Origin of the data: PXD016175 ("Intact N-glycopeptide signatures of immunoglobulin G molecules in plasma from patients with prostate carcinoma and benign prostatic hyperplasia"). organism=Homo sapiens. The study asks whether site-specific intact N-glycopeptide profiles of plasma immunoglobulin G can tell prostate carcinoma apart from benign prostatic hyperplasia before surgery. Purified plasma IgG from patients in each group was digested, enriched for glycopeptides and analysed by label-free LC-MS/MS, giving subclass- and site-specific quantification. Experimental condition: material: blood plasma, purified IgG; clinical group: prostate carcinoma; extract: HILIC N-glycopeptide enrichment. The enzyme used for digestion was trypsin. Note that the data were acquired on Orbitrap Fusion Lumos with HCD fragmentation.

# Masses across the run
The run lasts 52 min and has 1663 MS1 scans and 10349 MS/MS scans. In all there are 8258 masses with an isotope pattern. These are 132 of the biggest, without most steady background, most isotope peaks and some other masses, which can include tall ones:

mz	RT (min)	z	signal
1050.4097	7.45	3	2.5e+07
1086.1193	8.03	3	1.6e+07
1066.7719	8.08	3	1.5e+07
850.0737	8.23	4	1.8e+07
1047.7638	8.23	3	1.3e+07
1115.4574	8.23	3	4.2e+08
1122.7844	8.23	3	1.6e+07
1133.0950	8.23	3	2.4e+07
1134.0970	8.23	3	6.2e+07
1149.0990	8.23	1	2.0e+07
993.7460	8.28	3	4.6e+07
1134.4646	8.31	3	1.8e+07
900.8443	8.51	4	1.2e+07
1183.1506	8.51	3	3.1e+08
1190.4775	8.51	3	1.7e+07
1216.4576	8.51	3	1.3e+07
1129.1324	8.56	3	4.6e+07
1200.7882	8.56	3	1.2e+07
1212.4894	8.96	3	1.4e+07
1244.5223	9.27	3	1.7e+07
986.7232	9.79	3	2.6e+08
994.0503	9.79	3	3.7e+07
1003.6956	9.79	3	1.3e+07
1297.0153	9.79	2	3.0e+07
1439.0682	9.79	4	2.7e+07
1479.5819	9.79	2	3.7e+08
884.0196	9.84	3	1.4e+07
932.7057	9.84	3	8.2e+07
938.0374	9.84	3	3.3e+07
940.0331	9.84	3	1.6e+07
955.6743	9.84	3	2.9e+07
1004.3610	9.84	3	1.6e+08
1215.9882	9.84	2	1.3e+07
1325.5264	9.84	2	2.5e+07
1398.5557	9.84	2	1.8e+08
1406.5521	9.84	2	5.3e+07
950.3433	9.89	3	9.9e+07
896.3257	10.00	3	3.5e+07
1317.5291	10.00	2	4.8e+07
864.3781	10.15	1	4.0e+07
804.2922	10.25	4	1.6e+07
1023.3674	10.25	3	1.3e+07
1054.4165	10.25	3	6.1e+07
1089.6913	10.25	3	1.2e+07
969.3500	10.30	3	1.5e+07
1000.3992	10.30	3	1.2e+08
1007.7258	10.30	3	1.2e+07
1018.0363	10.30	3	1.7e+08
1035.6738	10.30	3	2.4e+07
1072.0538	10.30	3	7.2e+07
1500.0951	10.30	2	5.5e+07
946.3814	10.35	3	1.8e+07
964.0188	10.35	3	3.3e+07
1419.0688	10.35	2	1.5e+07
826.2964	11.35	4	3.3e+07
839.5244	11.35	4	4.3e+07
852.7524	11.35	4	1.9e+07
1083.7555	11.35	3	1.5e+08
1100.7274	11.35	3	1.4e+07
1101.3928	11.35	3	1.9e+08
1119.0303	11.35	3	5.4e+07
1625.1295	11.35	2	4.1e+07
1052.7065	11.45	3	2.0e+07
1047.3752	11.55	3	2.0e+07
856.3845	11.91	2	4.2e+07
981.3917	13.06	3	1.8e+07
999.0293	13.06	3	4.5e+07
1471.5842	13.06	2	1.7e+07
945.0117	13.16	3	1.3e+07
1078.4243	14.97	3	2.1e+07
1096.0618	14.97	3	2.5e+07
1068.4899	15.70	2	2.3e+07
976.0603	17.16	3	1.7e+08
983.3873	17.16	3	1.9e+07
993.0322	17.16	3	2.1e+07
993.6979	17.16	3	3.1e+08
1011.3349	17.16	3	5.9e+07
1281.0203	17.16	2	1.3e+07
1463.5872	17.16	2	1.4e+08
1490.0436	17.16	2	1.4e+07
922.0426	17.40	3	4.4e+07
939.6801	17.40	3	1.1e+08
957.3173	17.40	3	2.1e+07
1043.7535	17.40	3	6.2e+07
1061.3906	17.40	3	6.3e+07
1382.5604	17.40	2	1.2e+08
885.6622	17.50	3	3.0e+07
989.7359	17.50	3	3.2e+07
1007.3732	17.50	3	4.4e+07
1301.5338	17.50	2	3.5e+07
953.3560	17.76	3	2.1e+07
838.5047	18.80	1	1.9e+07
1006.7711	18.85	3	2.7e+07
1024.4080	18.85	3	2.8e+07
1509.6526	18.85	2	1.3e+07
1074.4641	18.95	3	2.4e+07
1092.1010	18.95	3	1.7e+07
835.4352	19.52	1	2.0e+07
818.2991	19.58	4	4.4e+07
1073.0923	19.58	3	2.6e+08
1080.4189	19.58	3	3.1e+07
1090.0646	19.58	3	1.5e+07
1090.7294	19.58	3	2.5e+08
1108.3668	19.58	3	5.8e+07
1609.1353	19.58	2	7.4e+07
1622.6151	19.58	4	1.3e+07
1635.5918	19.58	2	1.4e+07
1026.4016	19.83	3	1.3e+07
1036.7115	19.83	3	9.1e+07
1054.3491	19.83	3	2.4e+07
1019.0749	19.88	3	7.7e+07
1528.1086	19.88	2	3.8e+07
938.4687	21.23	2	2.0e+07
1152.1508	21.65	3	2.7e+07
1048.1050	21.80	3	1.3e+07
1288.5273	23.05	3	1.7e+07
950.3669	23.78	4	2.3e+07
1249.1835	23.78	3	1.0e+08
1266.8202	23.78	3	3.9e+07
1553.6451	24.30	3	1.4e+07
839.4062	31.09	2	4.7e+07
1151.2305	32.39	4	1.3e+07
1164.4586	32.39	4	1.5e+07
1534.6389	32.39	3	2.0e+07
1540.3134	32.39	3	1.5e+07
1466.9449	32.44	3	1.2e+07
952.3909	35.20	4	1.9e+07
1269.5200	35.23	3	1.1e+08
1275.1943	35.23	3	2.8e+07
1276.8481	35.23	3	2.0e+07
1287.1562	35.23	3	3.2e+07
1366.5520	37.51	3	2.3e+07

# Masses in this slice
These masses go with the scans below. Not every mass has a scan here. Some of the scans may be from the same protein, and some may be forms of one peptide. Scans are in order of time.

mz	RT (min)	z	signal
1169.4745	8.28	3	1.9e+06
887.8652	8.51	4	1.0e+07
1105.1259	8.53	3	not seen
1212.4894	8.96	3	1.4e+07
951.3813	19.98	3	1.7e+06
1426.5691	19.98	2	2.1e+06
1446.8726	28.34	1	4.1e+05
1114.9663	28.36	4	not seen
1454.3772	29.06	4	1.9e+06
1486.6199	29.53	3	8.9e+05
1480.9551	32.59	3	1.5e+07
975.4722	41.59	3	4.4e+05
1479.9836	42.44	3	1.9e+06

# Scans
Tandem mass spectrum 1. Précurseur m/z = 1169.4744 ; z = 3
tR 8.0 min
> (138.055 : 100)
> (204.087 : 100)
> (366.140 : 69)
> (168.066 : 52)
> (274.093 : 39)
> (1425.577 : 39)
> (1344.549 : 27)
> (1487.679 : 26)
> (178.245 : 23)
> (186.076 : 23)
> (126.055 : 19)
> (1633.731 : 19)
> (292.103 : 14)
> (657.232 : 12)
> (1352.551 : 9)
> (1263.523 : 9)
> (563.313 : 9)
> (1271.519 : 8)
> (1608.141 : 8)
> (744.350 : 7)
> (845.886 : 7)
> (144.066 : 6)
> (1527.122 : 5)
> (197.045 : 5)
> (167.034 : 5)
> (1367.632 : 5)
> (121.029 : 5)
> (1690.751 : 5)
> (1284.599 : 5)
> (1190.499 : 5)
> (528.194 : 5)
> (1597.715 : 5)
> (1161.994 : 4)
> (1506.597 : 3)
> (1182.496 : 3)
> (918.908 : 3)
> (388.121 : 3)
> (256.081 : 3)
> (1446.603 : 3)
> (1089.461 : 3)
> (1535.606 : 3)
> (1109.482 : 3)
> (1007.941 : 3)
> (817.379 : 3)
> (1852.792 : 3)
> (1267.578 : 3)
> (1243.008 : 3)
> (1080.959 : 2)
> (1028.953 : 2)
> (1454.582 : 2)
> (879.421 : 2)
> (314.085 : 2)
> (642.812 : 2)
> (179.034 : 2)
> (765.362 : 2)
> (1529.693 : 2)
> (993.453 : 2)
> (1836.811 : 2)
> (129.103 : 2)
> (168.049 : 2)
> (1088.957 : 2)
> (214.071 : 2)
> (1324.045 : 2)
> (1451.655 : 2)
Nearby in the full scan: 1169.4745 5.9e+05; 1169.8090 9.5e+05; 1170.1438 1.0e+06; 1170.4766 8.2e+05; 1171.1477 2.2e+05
Fragment annotation:
| m/z | ion |
|---|---|
| 138.055 | HexNAc fragment oxonium |
| 144.066 | HexNAc fragment oxonium |
| 168.066 | HexNAc-2H2O oxonium |
| 186.076 | HexNAc-H2O oxonium |
| 204.087 | HexNAc oxonium |
| 274.093 | NeuAc-H2O oxonium |
| 292.103 | NeuAc oxonium |
| 366.140 | HexHexNAc oxonium |
| 528.194 | Hex2HexNAc oxonium |
| 563.313 | y5 |
| 642.812 | Y0^2 |
| 657.232 | HexHexNAcNeuAc oxonium |
| 744.350 | Y1^2 |
| 765.362 | y7 |
| 817.379 | b7-H2O |
| 845.886 | Y2^2 |
| 879.421 | y8 |
| 918.908 | Y2+Fuc^2 |
| 993.453 | y9 |
| 1007.941 | Y4^2 |
| 1088.957 | Y5^2 |
| 1089.461 | Y5^2 isotope |
| 1284.599 | Y0 |
| 1487.679 | Y1 |
| 1633.731 | Y1+Fuc |
| 1690.751 | Y2 |
| 1836.811 | Y2+Fuc |
Peptide: YKN[Glycan:HexNAc4Hex6Fuc1NeuAc1]NSDISSTR (probable, 90%)
Source protein: Immunoglobulin heavy constant mu (IGHM, P01871)

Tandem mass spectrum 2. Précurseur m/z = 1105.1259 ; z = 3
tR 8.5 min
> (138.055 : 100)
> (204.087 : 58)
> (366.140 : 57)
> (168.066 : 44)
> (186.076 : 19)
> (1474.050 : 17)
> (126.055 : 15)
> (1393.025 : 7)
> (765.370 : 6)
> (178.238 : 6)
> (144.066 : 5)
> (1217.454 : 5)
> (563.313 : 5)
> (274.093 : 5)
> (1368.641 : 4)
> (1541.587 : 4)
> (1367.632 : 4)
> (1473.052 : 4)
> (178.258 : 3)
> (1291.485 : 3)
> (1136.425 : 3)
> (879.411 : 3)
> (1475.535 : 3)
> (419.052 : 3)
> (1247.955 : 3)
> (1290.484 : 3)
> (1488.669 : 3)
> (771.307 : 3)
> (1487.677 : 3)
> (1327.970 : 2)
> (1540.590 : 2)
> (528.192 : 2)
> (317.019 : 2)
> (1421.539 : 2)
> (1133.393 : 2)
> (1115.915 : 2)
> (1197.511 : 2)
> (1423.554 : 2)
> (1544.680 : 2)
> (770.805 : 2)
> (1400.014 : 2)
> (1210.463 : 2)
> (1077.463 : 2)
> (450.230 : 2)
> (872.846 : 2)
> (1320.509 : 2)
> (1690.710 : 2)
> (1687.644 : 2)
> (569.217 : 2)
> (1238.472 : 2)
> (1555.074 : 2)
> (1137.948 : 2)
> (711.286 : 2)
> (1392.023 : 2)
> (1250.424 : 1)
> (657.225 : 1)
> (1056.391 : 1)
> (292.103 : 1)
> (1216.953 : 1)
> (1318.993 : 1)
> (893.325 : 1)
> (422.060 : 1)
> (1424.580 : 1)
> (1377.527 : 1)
Fragment annotation: no ion series assigned
Peptide: no confident match

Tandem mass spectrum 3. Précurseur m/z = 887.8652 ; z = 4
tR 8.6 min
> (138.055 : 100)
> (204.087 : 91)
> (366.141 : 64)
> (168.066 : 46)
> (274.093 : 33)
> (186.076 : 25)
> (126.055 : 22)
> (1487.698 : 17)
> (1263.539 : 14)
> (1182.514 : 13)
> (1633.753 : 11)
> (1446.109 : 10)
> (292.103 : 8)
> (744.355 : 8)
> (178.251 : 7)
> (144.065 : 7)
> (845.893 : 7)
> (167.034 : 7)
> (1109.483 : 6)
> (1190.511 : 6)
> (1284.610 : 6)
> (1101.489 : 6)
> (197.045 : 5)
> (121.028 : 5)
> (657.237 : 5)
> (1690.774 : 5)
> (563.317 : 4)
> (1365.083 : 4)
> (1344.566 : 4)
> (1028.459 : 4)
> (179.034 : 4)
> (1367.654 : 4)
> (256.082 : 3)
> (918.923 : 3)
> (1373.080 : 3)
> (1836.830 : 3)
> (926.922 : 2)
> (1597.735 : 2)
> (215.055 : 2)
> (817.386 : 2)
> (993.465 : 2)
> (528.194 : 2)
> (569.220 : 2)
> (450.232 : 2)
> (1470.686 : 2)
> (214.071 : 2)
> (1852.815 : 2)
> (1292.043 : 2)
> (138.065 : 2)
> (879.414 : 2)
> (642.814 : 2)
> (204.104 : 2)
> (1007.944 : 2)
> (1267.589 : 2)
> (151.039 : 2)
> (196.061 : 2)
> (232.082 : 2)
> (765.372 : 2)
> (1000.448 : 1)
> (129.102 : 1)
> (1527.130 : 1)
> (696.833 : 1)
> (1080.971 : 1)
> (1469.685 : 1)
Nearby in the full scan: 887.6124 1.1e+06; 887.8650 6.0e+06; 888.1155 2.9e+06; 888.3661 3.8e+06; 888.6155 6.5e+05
Fragment annotation:
| m/z | ion |
|---|---|
| 138.055 | HexNAc fragment oxonium |
| 144.065 | HexNAc fragment oxonium |
| 168.066 | HexNAc-2H2O oxonium |
| 186.076 | HexNAc-H2O oxonium |
| 204.087 | HexNAc oxonium |
| 274.093 | NeuAc-H2O oxonium |
| 292.103 | NeuAc oxonium |
| 366.141 | HexHexNAc oxonium |
| 450.232 | y4 |
| 528.194 | Hex2HexNAc oxonium |
| 563.317 | y5 |
| 642.814 | Y0^2 |
| 657.237 | HexHexNAcNeuAc oxonium |
| 744.355 | Y1^2 |
| 765.372 | y7 |
| 817.386 | b7-H2O |
| 845.893 | Y2^2 |
| 879.414 | y8 |
| 918.923 | Y2+Fuc^2 |
| 926.922 | Y3^2 |
| 993.465 | y9 |
| 1007.944 | Y4^2 |
| 1284.610 | Y0 |
| 1487.698 | Y1 |
| 1633.753 | Y1+Fuc |
| 1690.774 | Y2 |
| 1836.830 | Y2+Fuc |
| 1852.815 | Y3 |
Peptide: YKN[Glycan:HexNAc5Hex5Fuc1NeuAc1]NSDISSTR selected as M+1 (probable, 90%)
Source protein: Immunoglobulin heavy constant mu (IGHM, P01871)

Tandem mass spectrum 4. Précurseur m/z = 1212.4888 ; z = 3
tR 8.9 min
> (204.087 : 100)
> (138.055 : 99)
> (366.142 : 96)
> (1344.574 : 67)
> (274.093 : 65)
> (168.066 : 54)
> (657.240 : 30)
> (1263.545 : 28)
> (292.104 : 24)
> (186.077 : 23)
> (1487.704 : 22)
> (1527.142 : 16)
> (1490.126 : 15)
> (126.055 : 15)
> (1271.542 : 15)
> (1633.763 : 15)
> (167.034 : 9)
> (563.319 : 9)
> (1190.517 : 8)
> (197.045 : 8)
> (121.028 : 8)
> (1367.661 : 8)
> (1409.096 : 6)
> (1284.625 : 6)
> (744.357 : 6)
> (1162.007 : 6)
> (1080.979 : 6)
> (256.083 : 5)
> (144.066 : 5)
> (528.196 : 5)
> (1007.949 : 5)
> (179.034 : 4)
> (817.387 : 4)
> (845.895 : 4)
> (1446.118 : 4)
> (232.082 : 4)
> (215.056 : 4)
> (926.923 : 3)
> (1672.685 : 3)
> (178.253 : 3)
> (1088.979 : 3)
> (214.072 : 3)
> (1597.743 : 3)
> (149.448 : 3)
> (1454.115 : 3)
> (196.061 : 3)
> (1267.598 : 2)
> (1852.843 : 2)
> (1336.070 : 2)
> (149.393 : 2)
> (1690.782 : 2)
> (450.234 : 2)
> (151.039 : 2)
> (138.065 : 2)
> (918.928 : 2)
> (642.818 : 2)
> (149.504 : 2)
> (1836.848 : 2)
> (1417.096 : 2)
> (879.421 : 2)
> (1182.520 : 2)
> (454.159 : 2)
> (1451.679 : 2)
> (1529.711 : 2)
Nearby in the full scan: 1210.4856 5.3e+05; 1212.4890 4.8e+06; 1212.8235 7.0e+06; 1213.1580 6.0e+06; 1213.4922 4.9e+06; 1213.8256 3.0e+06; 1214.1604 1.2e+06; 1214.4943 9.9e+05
Fragment annotation:
| m/z | ion |
|---|---|
| 138.055 | HexNAc fragment oxonium |
| 144.066 | HexNAc fragment oxonium |
| 168.066 | HexNAc-2H2O oxonium |
| 186.077 | HexNAc-H2O oxonium |
| 204.087 | HexNAc oxonium |
| 274.093 | NeuAc-H2O oxonium |
| 292.104 | NeuAc oxonium |
| 366.142 | HexHexNAc oxonium |
| 450.234 | y4 |
| 528.196 | Hex2HexNAc oxonium |
| 563.319 | y5 |
| 642.818 | Y0^2 |
| 657.240 | HexHexNAcNeuAc oxonium |
| 744.357 | Y1^2 |
| 817.387 | b7-H2O |
| 845.895 | Y2^2 |
| 879.421 | y8 |
| 918.928 | Y2+Fuc^2 |
| 926.923 | Y3^2 |
| 1007.949 | Y4^2 |
| 1088.979 | Y5^2 |
| 1284.625 | Y0 |
| 1487.704 | Y1 |
| 1633.763 | Y1+Fuc |
| 1690.782 | Y2 |
| 1836.848 | Y2+Fuc |
| 1852.843 | Y3 |
Peptide: YKN[Glycan:HexNAc4Hex5Fuc1NeuAc2]NSDISSTR (probable, 90%)
Source protein: Immunoglobulin heavy constant mu (IGHM, P01871)

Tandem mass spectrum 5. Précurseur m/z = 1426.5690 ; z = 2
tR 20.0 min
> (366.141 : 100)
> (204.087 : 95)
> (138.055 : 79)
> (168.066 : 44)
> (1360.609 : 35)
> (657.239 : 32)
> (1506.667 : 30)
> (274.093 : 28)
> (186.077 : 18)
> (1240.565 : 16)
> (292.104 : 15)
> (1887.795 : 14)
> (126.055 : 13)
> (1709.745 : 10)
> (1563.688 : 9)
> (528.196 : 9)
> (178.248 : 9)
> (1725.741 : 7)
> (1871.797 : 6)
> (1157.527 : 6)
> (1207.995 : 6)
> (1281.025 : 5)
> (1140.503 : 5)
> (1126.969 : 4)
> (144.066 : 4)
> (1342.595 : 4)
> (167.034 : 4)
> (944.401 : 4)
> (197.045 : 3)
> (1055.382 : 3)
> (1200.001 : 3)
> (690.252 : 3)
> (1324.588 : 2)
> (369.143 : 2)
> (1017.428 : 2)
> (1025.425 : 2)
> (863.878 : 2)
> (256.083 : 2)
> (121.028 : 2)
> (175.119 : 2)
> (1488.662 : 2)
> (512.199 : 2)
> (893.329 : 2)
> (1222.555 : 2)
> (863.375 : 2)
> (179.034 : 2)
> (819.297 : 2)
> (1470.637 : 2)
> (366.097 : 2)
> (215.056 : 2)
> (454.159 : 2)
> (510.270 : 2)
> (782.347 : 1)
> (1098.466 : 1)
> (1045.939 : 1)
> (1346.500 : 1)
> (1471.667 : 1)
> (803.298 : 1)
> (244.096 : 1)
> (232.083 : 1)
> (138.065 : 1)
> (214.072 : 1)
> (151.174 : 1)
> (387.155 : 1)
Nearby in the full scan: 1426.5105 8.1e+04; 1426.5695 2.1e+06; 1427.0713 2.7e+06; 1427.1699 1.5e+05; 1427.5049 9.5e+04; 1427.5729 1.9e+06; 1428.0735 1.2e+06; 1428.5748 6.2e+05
Fragment annotation:
| m/z | ion |
|---|---|
| 138.055 | HexNAc fragment oxonium |
| 144.066 | HexNAc fragment oxonium |
| 168.066 | HexNAc-2H2O oxonium |
| 175.119 | y1 |
| 186.077 | HexNAc-H2O oxonium |
| 204.087 | HexNAc oxonium |
| 274.093 | NeuAc-H2O oxonium |
| 292.104 | NeuAc oxonium |
| 366.141 | HexHexNAc oxonium |
| 369.143 | b3-H2O |
| 387.155 | b3 |
| 510.270 | y4 |
| 512.199 | HexHexNAcFuc oxonium |
| 528.196 | Hex2HexNAc oxonium |
| 657.239 | HexHexNAcNeuAc oxonium |
| 782.347 | Y2^2 |
| 863.375 | Y3^2 |
| 863.878 | Y3^2 isotope |
| 944.401 | Y4^2 |
| 1025.425 | Y5^2 |
| 1157.527 | Y0 |
| 1360.609 | Y1 |
| 1506.667 | Y1+Fuc |
| 1563.688 | Y2 |
| 1709.745 | Y2+Fuc |
| 1725.741 | Y3 |
| 1887.795 | Y4 |
Peptide: EEQFN[Glycan:HexNAc3Hex4Fuc1NeuAc1]STFR (probable, 90%)
Source protein: Immunoglobulin heavy constant gamma 2 (IGHG2, P01859)

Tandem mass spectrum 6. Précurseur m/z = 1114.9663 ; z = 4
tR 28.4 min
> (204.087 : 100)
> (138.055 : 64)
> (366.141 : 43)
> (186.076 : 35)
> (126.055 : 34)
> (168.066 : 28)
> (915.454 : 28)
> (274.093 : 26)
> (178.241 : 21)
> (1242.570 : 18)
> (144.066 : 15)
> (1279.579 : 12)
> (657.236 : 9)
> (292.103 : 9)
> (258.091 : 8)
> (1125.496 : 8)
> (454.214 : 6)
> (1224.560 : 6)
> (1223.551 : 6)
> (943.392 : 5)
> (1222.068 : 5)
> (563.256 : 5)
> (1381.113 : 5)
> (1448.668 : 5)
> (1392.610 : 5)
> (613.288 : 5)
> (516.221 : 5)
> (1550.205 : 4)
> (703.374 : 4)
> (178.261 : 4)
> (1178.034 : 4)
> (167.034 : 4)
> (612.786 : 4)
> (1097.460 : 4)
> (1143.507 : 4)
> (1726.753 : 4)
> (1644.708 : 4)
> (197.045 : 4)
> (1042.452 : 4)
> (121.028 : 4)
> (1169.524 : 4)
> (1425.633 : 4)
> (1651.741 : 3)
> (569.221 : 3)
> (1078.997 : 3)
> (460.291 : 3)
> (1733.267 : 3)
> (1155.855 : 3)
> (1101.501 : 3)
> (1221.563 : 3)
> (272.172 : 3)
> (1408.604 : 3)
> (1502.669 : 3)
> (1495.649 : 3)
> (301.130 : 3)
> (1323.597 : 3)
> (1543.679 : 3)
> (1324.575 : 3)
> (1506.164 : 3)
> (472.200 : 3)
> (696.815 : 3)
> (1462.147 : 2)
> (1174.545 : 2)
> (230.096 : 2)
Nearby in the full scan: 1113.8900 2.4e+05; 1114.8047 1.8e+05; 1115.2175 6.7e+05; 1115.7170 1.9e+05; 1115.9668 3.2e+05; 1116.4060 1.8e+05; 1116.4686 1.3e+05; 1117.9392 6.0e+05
Fragment annotation:
| m/z | ion |
|---|---|
| 138.055 | HexNAc fragment oxonium |
| 144.066 | HexNAc fragment oxonium |
| 168.066 | HexNAc-2H2O oxonium |
| 186.076 | HexNAc-H2O oxonium |
| 204.087 | HexNAc oxonium |
| 274.093 | NeuAc-H2O oxonium |
| 292.103 | NeuAc oxonium |
| 366.141 | HexHexNAc oxonium |
| 460.291 | y4 |
| 657.236 | HexHexNAcNeuAc oxonium |
| 703.374 | y6 |
| 915.454 | y8 |
| 1042.452 | y18^2 |
| 1174.545 | y10 |
| 1178.034 | Y0^2 |
| 1279.579 | Y1^2 |
| 1381.113 | Y2^2 |
| 1408.604 | y12 |
| 1462.147 | Y3^2 |
| 1495.649 | y13 |
Peptide: GLTFQQN[Glycan:HexNAc5Hex4Fuc1NeuAc1]ASSM[Oxidation]C[Carbamidomethyl]VPDQDTAIR selected as M+1 (probable, 90%)
Source protein: Immunoglobulin heavy constant mu (IGHM, P01871) (or a close relative)

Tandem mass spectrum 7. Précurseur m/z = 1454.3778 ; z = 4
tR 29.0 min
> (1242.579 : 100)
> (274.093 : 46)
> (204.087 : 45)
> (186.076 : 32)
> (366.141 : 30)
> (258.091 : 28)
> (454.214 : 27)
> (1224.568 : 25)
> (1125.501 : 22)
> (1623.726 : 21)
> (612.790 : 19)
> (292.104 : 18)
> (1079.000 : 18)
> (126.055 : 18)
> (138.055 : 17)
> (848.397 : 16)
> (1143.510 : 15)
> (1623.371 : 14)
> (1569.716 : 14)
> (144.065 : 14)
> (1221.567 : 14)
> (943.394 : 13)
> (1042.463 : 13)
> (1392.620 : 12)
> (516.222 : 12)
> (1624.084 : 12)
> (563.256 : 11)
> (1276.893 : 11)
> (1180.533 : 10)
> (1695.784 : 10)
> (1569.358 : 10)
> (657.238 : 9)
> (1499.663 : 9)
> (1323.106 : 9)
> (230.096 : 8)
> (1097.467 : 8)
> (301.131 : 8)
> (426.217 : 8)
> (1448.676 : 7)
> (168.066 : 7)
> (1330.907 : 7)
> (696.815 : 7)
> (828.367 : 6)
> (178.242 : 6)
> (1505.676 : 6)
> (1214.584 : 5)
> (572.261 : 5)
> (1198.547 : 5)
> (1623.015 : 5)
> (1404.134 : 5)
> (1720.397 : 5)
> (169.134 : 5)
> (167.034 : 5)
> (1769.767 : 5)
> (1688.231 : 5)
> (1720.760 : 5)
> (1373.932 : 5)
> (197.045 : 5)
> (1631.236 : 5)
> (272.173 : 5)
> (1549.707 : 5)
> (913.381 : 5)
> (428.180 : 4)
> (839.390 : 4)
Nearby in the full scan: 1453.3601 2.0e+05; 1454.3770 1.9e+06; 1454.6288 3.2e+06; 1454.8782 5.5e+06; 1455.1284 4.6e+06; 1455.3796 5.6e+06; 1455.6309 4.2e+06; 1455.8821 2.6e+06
Fragment annotation: no ion series assigned
Peptide: unknown

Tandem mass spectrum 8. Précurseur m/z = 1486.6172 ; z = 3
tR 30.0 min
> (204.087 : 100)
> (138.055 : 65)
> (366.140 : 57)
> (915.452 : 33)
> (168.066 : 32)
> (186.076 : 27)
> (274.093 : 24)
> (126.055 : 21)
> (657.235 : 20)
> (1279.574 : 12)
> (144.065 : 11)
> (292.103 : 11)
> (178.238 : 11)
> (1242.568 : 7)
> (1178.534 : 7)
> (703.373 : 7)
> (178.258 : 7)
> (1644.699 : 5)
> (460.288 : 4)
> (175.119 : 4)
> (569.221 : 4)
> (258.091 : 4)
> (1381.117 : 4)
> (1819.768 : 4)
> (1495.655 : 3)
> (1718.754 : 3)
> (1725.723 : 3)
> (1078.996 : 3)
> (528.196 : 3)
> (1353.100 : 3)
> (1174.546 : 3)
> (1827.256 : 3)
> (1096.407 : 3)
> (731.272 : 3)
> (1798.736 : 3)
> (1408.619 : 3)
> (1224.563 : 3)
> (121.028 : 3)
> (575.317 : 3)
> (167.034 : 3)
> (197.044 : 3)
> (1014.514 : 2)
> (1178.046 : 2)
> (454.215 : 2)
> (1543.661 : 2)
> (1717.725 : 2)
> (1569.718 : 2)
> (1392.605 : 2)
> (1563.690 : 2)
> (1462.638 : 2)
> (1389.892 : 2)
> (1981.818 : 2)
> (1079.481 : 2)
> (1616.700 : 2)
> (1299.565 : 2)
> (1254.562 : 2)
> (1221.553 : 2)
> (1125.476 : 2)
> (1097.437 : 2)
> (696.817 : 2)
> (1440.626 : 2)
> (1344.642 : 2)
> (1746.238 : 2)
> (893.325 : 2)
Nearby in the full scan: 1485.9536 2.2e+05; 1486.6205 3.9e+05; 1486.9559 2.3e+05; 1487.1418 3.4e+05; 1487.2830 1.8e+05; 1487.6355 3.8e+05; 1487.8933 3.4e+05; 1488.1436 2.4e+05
Fragment annotation:
| m/z | ion |
|---|---|
| 138.055 | HexNAc fragment oxonium |
| 144.065 | HexNAc fragment oxonium |
| 168.066 | HexNAc-2H2O oxonium |
| 175.119 | y1 |
| 186.076 | HexNAc-H2O oxonium |
| 204.087 | HexNAc oxonium |
| 274.093 | NeuAc-H2O oxonium |
| 292.103 | NeuAc oxonium |
| 366.140 | HexHexNAc oxonium |
| 460.288 | y4 |
| 528.196 | Hex2HexNAc oxonium |
| 575.317 | y5 |
| 657.235 | HexHexNAcNeuAc oxonium |
| 703.373 | y6 |
| 915.452 | y8 |
| 1014.514 | y9 |
| 1174.546 | y10 |
| 1178.046 | Y0^2 |
| 1279.574 | Y1^2 |
| 1381.117 | Y2^2 |
| 1408.619 | y12 |
| 1440.626 | b13 |
| 1495.655 | y13 |
Peptide: GLTFQQN[Glycan:HexNAc5Hex4Fuc1NeuAc1]ASSM[Oxidation]C[Carbamidomethyl]VPDQDTAIR selected as M+2 (probable, 90%)
Source protein: Immunoglobulin heavy constant mu (IGHM, P01871) (or a close relative)

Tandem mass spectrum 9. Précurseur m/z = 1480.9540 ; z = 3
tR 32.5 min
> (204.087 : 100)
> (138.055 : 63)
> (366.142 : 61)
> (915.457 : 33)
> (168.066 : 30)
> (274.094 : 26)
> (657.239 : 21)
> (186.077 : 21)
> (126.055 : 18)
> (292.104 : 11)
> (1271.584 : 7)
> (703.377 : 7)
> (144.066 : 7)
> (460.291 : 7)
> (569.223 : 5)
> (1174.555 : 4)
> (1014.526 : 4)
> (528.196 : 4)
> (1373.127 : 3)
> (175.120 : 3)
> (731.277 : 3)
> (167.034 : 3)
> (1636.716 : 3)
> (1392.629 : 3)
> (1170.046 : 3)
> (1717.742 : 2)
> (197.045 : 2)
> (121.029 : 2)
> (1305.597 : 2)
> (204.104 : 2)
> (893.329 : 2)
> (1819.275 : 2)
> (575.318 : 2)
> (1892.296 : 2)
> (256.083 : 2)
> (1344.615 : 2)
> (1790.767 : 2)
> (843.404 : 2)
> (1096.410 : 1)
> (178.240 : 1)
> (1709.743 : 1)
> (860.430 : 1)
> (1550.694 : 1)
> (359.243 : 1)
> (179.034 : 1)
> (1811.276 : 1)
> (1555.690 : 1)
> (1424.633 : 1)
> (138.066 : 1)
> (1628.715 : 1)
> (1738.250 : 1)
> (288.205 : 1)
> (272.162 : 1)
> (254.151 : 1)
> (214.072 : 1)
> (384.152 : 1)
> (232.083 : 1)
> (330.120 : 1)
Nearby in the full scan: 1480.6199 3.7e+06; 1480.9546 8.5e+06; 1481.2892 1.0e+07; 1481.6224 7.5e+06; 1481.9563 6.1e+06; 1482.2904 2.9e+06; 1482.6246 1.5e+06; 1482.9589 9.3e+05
Fragment annotation:
| m/z | ion |
|---|---|
| 138.055 | HexNAc fragment oxonium |
| 144.066 | HexNAc fragment oxonium |
| 168.066 | HexNAc-2H2O oxonium |
| 175.120 | y1 |
| 186.077 | HexNAc-H2O oxonium |
| 204.087 | HexNAc oxonium |
| 254.151 | b3-H2O |
| 272.162 | b3 |
| 274.094 | NeuAc-H2O oxonium |
| 288.205 | y2 |
| 292.104 | NeuAc oxonium |
| 359.243 | y3 |
| 366.142 | HexHexNAc oxonium |
| 460.291 | y4 |
| 528.196 | Hex2HexNAc oxonium |
| 575.318 | y5 |
| 657.239 | HexHexNAcNeuAc oxonium |
| 703.377 | y6 |
| 843.404 | b8-NH3 |
| 860.430 | b8 |
| 915.457 | y8 |
| 1014.526 | y9 |
| 1170.046 | Y0^2 |
| 1174.555 | y10 |
| 1271.584 | Y1^2 |
| 1305.597 | y11 |
| 1344.615 | Y1+Fuc^2 |
| 1373.127 | Y2^2 |
| 1392.629 | y12 |
| 1424.633 | b13 |
| 1550.694 | y14 |
| 1636.716 | b15 |
Peptide: GLTFQQN[Glycan:HexNAc5Hex4Fuc1NeuAc1]ASSMC[Carbamidomethyl]VPDQDTAIR selected as M+1 (probable, 90%)
Source protein: Immunoglobulin heavy constant mu (IGHM, P01871) (or a close relative)

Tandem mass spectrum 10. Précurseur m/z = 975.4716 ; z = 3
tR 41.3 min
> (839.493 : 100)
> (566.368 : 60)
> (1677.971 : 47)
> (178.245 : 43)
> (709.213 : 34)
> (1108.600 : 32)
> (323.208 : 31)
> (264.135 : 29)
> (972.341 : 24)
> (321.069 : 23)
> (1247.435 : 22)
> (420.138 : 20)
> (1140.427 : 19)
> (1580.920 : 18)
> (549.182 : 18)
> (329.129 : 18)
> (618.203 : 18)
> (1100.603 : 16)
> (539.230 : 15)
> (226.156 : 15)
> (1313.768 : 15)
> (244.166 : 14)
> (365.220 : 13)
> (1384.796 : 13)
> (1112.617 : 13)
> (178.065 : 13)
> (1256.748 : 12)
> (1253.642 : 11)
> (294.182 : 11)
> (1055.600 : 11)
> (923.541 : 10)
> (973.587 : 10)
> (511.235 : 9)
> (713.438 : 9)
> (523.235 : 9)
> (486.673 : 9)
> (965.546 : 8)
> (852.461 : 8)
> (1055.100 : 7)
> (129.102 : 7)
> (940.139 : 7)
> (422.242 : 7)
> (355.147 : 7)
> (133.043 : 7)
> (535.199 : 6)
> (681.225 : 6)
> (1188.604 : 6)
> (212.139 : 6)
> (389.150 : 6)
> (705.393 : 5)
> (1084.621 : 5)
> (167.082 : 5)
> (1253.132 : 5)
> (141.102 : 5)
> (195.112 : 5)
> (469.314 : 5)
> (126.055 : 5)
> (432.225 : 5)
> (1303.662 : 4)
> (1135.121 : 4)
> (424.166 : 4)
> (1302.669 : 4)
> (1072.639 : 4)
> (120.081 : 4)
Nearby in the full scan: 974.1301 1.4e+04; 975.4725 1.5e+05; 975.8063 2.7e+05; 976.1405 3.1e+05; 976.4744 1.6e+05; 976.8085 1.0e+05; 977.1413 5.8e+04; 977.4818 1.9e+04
Fragment annotation:
| m/z | ion |
|---|---|
| 120.081 | F immonium |
| 129.102 | y1-H2O |
| 133.043 | a1 |
| 195.112 | int. PP |
| 226.156 | y2-H2O |
| 244.166 | y2 |
| 294.182 | int. PPV |
| 321.069 | b2 |
| 323.208 | int. PPK |
| 329.129 | int. C[Carbamidomethyl]PA |
| 365.220 | int. APPV |
| 389.150 | int. C[Carbamidomethyl]VE |
| 420.138 | b3 |
| 422.242 | int. PPVAG |
| 469.314 | y4 |
| 539.230 | int. PP[Oxidation]C[Carbamidomethyl]PA |
| 549.182 | b4 |
| 566.368 | y5 |
| 709.213 | b5 |
| 713.438 | y6 |
| 839.493 | y16^2 |
| 923.541 | y18^2 |
| 973.587 | y8 |
| 1108.600 | y21^2 |
| 1188.604 | y22^2 |
| 1247.435 | b10 |
| 1253.132 | y23^2 |
| 1253.642 | y23^2 isotope |
| 1256.748 | y11 |
| 1302.669 | y24^2 |
| 1313.768 | y12 |
| 1384.796 | y13 |
| 1580.920 | y15 |
| 1677.971 | y16 |
Peptide: C[Carbamidomethyl]C[Carbamidomethyl]VEC[Carbamidomethyl]PP[Oxidation]C[Carbamidomethyl]PAPPVAGPSVFLFPPKPK (unlikely, 35%); C[Carbamidomethyl]C[Carbamidomethyl]VEC[Carbamidomethyl]P[Oxidation]PC[Carbamidomethyl]PAPPVAGPSVFLFPPKPK (unlikely, 35%)
Source protein: Immunoglobulin heavy constant gamma 2 (IGHG2, P01859), if the peptide is right

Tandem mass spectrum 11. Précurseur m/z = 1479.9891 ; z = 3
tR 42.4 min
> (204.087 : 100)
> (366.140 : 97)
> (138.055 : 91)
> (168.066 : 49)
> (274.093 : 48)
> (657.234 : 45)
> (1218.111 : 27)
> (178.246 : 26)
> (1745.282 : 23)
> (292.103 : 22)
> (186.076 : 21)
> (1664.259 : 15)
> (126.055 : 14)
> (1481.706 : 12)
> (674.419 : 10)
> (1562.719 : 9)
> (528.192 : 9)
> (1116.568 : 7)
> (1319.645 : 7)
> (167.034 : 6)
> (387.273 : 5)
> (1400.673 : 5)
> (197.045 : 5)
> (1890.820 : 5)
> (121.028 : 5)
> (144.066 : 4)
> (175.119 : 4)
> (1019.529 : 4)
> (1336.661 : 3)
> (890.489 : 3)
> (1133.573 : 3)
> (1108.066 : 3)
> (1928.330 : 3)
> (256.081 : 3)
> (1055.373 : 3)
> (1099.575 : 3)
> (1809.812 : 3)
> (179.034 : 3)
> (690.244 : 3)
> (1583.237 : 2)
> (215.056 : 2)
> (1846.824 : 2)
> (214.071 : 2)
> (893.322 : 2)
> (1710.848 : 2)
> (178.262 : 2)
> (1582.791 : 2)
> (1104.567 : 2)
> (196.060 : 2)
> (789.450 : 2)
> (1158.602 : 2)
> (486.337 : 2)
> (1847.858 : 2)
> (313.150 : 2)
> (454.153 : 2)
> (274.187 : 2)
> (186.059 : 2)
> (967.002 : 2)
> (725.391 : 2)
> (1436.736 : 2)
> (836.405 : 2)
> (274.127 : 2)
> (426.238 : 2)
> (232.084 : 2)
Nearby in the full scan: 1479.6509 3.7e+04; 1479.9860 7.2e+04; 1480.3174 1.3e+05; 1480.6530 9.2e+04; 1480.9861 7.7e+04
Fragment annotation:
| m/z | ion |
|---|---|
| 138.055 | HexNAc fragment oxonium |
| 144.066 | HexNAc fragment oxonium |
| 168.066 | HexNAc-2H2O oxonium |
| 175.119 | y1 |
| 186.076 | HexNAc-H2O oxonium |
| 204.087 | HexNAc oxonium |
| 274.093 | NeuAc-H2O oxonium |
| 274.187 | y2 |
| 292.103 | NeuAc oxonium |
| 313.150 | int. PTN |
| 366.140 | HexHexNAc oxonium |
| 387.273 | y3 |
| 486.337 | y4 |
| 528.192 | Hex2HexNAc oxonium |
| 657.234 | HexHexNAcNeuAc oxonium |
| 674.419 | y6 |
| 725.391 | b7 |
| 789.450 | y7 |
| 836.405 | b8-NH3 |
| 890.489 | y8 |
| 967.002 | y17^2 |
| 1019.529 | y9 |
| 1099.575 | b10 |
| 1116.568 | y10-NH3 |
| 1133.573 | y10 |
| 1218.111 | Y1^2 |
| 1319.645 | Y2^2 |
| 1400.673 | Y3^2 |
| 1481.706 | Y4^2 |
| 1562.719 | Y5^2 |
Peptide: LDAPTNLQFVN[Glycan:HexNAc4Hex5NeuAc2]ETDSTVLVR selected as M+1 (probable, 90%)
Source protein: Fibronectin (FN1, P02751)

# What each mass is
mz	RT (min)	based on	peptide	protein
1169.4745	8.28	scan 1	YKN[Glycan:HexNAc4Hex6Fuc1NeuAc1]NSDISSTR	IGHM
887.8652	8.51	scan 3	YKN[Glycan:HexNAc5Hex5Fuc1NeuAc1]NSDISSTR selected as M+1	IGHM
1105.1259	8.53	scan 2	not assigned	-
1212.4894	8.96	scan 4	YKN[Glycan:HexNAc4Hex5Fuc1NeuAc2]NSDISSTR	IGHM
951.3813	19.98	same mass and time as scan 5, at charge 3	EEQFN[Glycan:HexNAc3Hex4Fuc1NeuAc1]STFR	IGHG2
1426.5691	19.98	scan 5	EEQFN[Glycan:HexNAc3Hex4Fuc1NeuAc1]STFR	IGHG2
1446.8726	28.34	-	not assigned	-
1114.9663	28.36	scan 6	GLTFQQN[Glycan:HexNAc5Hex4Fuc1NeuAc1]ASSM[Oxidation]C[Carbamidomethyl]VPDQDTAIR selected as M+1	IGHM (or a close relative)
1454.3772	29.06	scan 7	not assigned	-
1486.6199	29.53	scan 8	GLTFQQN[Glycan:HexNAc5Hex4Fuc1NeuAc1]ASSM[Oxidation]C[Carbamidomethyl]VPDQDTAIR selected as M+2	IGHM (or a close relative)
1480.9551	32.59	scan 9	GLTFQQN[Glycan:HexNAc5Hex4Fuc1NeuAc1]ASSMC[Carbamidomethyl]VPDQDTAIR selected as M+1	IGHM (or a close relative)
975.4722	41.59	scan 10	C[Carbamidomethyl]C[Carbamidomethyl]VEC[Carbamidomethyl]PP[Oxidation]C[Carbamidomethyl]PAPPVAGPSVFLFPPKPK (only a guess)	IGHG2, if the peptide is right
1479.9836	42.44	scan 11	LDAPTNLQFVN[Glycan:HexNAc4Hex5NeuAc2]ETDSTVLVR selected as M+1	FN1

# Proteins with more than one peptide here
- Scans 1, 3, 4, 6, 8 and 9: 2 peptides of Immunoglobulin heavy constant mu (IGHM, P01871). These scans cover residues 44-54 and 203-223 of its 474 residues. 1 of the peptides could also come from a close relative.